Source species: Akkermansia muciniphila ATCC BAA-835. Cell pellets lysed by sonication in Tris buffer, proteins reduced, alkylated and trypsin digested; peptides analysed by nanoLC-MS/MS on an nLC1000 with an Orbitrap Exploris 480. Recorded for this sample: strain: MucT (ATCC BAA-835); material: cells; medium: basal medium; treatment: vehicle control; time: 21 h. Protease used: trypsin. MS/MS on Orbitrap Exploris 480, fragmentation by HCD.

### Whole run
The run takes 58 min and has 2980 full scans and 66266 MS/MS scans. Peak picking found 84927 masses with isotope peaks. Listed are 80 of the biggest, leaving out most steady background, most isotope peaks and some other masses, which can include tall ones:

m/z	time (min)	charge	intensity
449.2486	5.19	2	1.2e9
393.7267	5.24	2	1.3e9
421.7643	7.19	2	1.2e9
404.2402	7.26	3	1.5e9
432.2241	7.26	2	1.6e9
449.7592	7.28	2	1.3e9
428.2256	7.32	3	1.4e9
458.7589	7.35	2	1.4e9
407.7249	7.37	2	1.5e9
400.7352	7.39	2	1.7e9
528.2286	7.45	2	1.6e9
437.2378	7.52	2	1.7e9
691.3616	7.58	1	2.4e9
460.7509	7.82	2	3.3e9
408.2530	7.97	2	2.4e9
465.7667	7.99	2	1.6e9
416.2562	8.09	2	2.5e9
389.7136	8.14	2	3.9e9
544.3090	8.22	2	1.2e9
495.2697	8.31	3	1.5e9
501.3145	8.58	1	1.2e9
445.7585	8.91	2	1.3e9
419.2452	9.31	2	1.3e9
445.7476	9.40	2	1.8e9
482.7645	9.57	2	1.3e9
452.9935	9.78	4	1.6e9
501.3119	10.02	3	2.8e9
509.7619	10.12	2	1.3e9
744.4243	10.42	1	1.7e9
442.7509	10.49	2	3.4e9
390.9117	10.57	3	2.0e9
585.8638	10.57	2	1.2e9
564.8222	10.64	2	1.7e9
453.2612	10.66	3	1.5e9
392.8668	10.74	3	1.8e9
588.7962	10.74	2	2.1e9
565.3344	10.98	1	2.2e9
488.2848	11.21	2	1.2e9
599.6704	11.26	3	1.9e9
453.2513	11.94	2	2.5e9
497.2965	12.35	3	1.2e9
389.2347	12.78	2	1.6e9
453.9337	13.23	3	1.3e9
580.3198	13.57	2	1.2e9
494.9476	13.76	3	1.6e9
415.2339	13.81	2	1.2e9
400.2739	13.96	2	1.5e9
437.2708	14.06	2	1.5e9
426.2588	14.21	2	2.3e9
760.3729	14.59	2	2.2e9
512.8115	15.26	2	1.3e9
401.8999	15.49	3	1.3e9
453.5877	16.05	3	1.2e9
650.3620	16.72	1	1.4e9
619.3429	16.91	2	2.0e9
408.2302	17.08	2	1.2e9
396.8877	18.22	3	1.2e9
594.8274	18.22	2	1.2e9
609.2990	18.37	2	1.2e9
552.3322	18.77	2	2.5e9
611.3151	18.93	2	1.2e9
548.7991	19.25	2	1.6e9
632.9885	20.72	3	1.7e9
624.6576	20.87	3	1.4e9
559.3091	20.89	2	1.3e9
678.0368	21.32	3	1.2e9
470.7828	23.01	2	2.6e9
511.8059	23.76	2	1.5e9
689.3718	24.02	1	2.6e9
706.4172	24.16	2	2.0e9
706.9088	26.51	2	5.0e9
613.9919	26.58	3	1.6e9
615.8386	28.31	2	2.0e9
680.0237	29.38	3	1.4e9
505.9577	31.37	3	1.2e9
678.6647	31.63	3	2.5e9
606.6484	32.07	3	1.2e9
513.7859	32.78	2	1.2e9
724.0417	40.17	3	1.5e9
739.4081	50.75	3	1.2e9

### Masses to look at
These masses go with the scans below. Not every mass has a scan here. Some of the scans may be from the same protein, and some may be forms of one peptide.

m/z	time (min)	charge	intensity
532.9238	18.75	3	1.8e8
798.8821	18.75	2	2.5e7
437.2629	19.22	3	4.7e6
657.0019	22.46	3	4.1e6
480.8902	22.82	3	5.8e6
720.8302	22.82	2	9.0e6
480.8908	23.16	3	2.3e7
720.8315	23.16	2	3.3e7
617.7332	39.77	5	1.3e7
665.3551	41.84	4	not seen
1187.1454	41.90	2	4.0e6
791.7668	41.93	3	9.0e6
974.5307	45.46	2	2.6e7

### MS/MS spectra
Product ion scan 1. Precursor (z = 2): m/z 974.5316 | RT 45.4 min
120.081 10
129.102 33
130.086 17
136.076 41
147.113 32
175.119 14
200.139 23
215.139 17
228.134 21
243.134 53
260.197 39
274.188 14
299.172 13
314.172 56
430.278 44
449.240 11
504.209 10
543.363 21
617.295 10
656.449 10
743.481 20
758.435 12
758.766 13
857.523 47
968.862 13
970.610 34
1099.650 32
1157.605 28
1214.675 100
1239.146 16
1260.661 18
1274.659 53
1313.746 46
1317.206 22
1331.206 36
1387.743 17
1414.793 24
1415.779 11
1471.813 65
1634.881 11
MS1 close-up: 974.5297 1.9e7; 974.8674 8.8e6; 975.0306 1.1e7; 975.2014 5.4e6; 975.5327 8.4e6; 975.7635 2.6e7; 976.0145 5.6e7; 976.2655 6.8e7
Likeliest peptide: IEAYGTVDELNSLIGVVR
Probability: 90%
Peak identities:
175.119  y1
274.188  y2
430.278  y4
543.363  y5
656.449  y6
743.481  y7
857.523  y8
970.610  y9
1099.650  y10
1214.675  y11
1313.746  y12
1414.793  y13
1471.813  y14
1634.881  y15
243.134  b2
314.172  b3
617.295  b6-H2O
215.139  a2
200.139  internal LN-CO
228.134  internal LN
136.076  Imm-Y

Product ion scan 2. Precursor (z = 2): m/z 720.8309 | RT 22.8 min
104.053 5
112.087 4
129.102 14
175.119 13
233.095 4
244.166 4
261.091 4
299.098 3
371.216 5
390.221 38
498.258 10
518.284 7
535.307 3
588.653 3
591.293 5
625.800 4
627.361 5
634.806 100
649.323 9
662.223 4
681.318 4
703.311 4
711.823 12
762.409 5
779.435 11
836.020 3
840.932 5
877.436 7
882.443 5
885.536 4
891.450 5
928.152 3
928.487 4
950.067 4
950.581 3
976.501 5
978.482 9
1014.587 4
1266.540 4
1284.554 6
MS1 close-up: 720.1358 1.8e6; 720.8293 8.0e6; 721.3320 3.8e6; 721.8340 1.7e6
Likeliest peptide: GDSGETDLMFGRR
Probability: 99%
Peak identities:
175.119  y1
535.307  y4
779.435  y6
390.221  y6 2+
498.258  y8 2+
591.293  y10 2+
634.806  y11 2+
662.223  b7
1266.540  b12
371.216  y3-NH3
518.284  y4-NH3
649.323  y5-NH3
762.409  y6-NH3
877.436  y7-NH3
978.482  y8-NH3
625.800  y11-H2O 2+
299.098  b4-H2O
711.823  precursor-H2O 2+
104.053  Imm-M
112.087  Imm-R-NH3

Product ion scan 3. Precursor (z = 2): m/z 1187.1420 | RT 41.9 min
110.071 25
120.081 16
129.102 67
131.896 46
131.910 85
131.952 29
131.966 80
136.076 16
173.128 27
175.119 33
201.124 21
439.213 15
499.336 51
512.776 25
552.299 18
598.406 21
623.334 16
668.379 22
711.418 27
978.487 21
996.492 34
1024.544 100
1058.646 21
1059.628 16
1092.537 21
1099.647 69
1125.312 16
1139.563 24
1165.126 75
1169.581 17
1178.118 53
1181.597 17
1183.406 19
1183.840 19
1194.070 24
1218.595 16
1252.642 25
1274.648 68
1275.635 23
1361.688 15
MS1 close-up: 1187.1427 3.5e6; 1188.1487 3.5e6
Likeliest peptide: TAPRIEAYGTVDELNSLIGVVR
Probability: 60%
Next best: something else [40%]
Peak identities:
175.119  y1
1099.647  y10
668.379  b6
1274.648  b12
1178.118  precursor-H2O 2+
136.076  Imm-Y
Further peaks fit a co-eluting peptide: LGMHLAGTSQPEESISYFDEILDPSEPDPVRK, charge 3, m/z 1186.58; its peaks: b4 439.213, y4 499.336, b5 552.299, b6 623.334, y6 711.418, b10 996.492, y9 1024.544, y10 1139.563

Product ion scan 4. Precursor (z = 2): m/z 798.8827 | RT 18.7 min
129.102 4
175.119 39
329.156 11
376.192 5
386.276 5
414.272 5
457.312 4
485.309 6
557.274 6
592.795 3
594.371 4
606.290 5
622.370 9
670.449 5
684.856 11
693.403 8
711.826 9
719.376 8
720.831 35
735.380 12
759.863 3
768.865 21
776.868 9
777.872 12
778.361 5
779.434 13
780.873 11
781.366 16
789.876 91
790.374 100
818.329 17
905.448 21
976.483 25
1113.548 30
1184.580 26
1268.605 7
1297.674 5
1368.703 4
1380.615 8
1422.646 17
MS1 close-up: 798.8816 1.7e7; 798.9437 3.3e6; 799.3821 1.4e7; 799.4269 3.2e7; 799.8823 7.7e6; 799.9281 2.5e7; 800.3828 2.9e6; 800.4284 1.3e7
Compared with scan 2, this peptide measures about 156.10 Da heavier. The peaks in common include scan 2's y1 and y6. Moved by the same mass: that scan's b7 to 818.329 (b8 here), b12 to 1422.646 (b13 here).
Likeliest peptide: RGDSGETDLMFGRR
Probability: 90%
Peak identities:
175.119  y1
779.434  y6
1268.605  y11
720.831  y13 2+
329.156  b3
818.329  b8
1422.646  b13
711.826  b13 2+
789.876  precursor-H2O 2+
790.374  precursor-NH3 2+
Further peaks fit a co-eluting peptide: KTAIAHAWLTEGSGR, charge 2, m/z 799.43; its peaks: y4 376.192, b4 414.272, b5 485.309, b6 622.370, b7 693.403, y8 905.448, y9 976.483, y10 1113.548, y11 1184.580, y13 1368.703

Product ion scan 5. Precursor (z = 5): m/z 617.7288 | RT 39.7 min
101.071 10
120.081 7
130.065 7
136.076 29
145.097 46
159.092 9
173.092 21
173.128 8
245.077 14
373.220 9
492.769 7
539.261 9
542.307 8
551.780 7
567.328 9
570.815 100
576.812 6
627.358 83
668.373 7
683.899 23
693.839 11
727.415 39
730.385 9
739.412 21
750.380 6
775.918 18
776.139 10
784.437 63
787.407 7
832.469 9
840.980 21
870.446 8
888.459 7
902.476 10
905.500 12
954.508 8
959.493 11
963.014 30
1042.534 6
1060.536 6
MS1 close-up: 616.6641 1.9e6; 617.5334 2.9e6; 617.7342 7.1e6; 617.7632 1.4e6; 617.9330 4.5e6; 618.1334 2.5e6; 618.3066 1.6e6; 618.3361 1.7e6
Likeliest peptide: TAPRIEAYGTVDELNSLIGVVRHSGVSSR picked at isotope +1
Probability: 99%
Peak identities:
492.769  y9 2+
542.307  y10 2+
570.815  y11 2+
627.358  y12 2+
683.899  y13 2+
727.415  y14 2+
784.437  y15 2+
840.980  y16 2+
905.500  y17 2+
963.014  y18 2+
173.092  b2
668.373  b6
739.412  b7
902.476  b8
959.493  b9
1060.536  b10
775.918  y15-NH3 2+
832.469  y16-NH3 2+
954.508  y18-NH3 2+
1042.534  b10-H2O
145.097  a2
245.077  internal DE
567.328  internal PRIEA
730.385  internal PRIEAY
136.076  Imm-Y

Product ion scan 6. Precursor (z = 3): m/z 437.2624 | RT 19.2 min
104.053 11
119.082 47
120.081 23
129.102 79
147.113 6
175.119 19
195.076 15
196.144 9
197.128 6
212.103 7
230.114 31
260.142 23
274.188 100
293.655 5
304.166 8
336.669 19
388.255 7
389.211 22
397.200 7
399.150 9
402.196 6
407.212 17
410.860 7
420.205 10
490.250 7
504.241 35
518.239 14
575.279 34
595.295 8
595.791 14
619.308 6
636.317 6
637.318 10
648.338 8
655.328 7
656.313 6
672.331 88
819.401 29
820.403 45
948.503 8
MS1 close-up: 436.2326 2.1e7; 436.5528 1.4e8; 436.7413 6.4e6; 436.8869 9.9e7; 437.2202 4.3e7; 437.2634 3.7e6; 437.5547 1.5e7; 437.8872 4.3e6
Likeliest peptide: no reliable match
Several fragments fit a peptide of similar m/z: TQMKFPADDVR, charge 3, m/z 436.55; its peaks: y1 175.119, b2 230.114, y2 274.188, y3 389.211, y4 504.241, y5 575.279, b5 636.317, y6 672.331, y7 819.401

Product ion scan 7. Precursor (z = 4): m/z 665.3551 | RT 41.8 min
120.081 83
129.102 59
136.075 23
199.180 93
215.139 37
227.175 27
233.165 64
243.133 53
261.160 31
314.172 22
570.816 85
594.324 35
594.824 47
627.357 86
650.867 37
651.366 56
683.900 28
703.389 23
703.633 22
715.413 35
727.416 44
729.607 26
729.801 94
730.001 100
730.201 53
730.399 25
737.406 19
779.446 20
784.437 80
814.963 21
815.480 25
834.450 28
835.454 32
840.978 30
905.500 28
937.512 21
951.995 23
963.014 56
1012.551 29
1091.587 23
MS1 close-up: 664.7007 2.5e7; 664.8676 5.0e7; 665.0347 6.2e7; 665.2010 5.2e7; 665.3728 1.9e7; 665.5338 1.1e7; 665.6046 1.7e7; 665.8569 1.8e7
Likeliest peptide: IEAYGTVDELNSLIGVVRHSGVSSR
Probability: 99%
Peak identities:
570.816  y11 2+
627.357  y12 2+
683.900  y13 2+
727.416  y14 2+
784.437  y15 2+
840.978  y16 2+
905.500  y17 2+
963.014  y18 2+
1012.551  y19 2+
1091.587  y21 2+
243.133  b2
314.172  b3
215.139  a2
136.075  Imm-Y

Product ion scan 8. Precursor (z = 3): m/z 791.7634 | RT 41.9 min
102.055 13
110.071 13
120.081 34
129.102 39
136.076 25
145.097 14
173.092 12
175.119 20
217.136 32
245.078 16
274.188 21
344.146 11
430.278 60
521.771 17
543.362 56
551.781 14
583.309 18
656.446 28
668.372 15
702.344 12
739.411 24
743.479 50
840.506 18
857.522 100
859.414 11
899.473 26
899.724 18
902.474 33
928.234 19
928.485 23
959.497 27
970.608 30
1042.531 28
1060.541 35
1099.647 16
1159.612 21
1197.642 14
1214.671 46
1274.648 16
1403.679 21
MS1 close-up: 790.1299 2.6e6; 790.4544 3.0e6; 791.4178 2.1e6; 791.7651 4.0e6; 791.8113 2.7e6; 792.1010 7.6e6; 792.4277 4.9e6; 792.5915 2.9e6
Relative to scan 1, this peptide measures about 425.22 Da heavier. The peaks in common include that scan's y4, y5, y6, y7, y8, y9, y10 and y11.
Likeliest peptide: TAPRIEAYGTVDELNSLIGVVR
Probability: 99%
Peak identities:
175.119  y1
274.188  y2
430.278  y4
543.362  y5
656.446  y6
743.479  y7
857.522  y8
970.608  y9
1099.647  y10
1214.671  y11
173.092  b2
668.372  b6
739.411  b7
902.474  b8
959.497  b9
1060.541  b10
1159.612  b11
1274.648  b12
1403.679  b13
702.344  b13 2+
1197.642  y11-NH3
1042.531  b10-H2O
521.771  b10-H2O 2+
145.097  a2
245.078  internal DE
344.146  internal VDE
102.055  Imm-E
136.076  Imm-Y

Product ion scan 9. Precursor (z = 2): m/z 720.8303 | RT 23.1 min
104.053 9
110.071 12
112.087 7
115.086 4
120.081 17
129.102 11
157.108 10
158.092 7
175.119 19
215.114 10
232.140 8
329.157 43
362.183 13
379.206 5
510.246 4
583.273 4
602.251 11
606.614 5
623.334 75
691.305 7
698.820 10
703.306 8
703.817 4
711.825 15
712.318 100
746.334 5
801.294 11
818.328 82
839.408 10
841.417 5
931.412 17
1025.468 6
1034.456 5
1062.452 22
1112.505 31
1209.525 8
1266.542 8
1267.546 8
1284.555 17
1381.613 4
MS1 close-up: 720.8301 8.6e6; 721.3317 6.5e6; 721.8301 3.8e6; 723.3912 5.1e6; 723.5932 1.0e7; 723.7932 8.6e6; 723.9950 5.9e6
Relative to scan 4, the neutral mass is about 156.10 Da lighter. The peaks in common include that scan's b3, b8 and y1. Moved by the same mass: scan 4's b13 to 1266.542 (b12 here), y6 to 623.334 (y5 here), y11 to 1112.505 (y10 here).
Likeliest peptide: RGDSGETDLMFGR
Probability: 99%
Peak identities:
175.119  y1
232.140  y2
379.206  y3
510.246  y4
623.334  y5
839.408  y7
1025.468  y9
1112.505  y10
1284.555  y12
329.157  b3
602.251  b6
703.306  b7
818.328  b8
931.412  b9
1062.452  b10
1209.525  b11
1266.542  b12
157.108  y1-H2O
158.092  y1-NH3
215.114  y2-NH3
362.183  y3-NH3
801.294  b8-NH3
1034.456  a10
711.825  precursor-H2O 2+
712.318  precursor-NH3 2+
104.053  Imm-M
112.087  Imm-R-NH3
120.081  Imm-F
1267.546  b12 M+1

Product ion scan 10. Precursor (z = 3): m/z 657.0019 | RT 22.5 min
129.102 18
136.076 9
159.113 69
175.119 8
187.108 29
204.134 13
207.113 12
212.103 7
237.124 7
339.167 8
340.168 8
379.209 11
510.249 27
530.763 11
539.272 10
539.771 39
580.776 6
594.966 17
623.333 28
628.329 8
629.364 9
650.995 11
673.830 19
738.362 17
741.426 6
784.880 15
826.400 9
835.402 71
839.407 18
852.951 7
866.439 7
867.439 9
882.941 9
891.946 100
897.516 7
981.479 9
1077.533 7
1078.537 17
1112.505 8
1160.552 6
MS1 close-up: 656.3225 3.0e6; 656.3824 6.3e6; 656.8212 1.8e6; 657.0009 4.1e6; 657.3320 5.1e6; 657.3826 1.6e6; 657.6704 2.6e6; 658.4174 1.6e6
Compared with scan 9, the neutral mass is about 528.34 Da heavier. Recurring here: that scan's y1, y3, y4, y5, y7 and y10.
Likeliest peptide: SVITKRGDSGETDLMFGR
Probability: 99%
Peak identities:
175.119  y1
379.209  y3
510.249  y4
623.333  y5
738.362  y6
839.407  y7
1112.505  y10
784.880  y14 2+
835.402  y15 2+
891.946  y16 2+
594.966  y16 3+
187.108  b2
673.830  b13 2+
826.400  y15-H2O 2+
882.941  y16-H2O 2+
159.113  a2
650.995  precursor-H2O 3+

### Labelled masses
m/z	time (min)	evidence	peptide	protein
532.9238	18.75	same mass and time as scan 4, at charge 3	RGDSGETDLMFGRR	Corrinoid adenosyltransferase (B2UQL0)
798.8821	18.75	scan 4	RGDSGETDLMFGRR	Corrinoid adenosyltransferase (B2UQL0)
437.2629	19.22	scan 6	unassigned	-
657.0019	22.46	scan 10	SVITKRGDSGETDLMFGR	Corrinoid adenosyltransferase (B2UQL0)
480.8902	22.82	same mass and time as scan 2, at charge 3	GDSGETDLMFGRR	Corrinoid adenosyltransferase (B2UQL0)
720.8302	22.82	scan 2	GDSGETDLMFGRR	Corrinoid adenosyltransferase (B2UQL0)
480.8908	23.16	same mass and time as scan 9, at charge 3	RGDSGETDLMFGR	Corrinoid adenosyltransferase (B2UQL0)
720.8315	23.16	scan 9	RGDSGETDLMFGR	Corrinoid adenosyltransferase (B2UQL0)
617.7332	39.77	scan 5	TAPRIEAYGTVDELNSLIGVVRHSGVSSR picked at isotope +1	Corrinoid adenosyltransferase (B2UQL0)
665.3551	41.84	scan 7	IEAYGTVDELNSLIGVVRHSGVSSR	Corrinoid adenosyltransferase (B2UQL0)
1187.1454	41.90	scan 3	TAPRIEAYGTVDELNSLIGVVR (uncertain)	Corrinoid adenosyltransferase (B2UQL0), if the peptide is right
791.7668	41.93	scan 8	TAPRIEAYGTVDELNSLIGVVR	Corrinoid adenosyltransferase (B2UQL0)
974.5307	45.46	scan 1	IEAYGTVDELNSLIGVVR	Corrinoid adenosyltransferase (B2UQL0)

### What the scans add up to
- Scans 1, 2, 4, 5, 7, 8, 9 and 10: 8 peptides of Corrinoid adenosyltransferase (Amuc_0913, B2UQL0). These scans cover residues 2-20 and 24-52 of its 185 residues. Scan 3 may belong here too.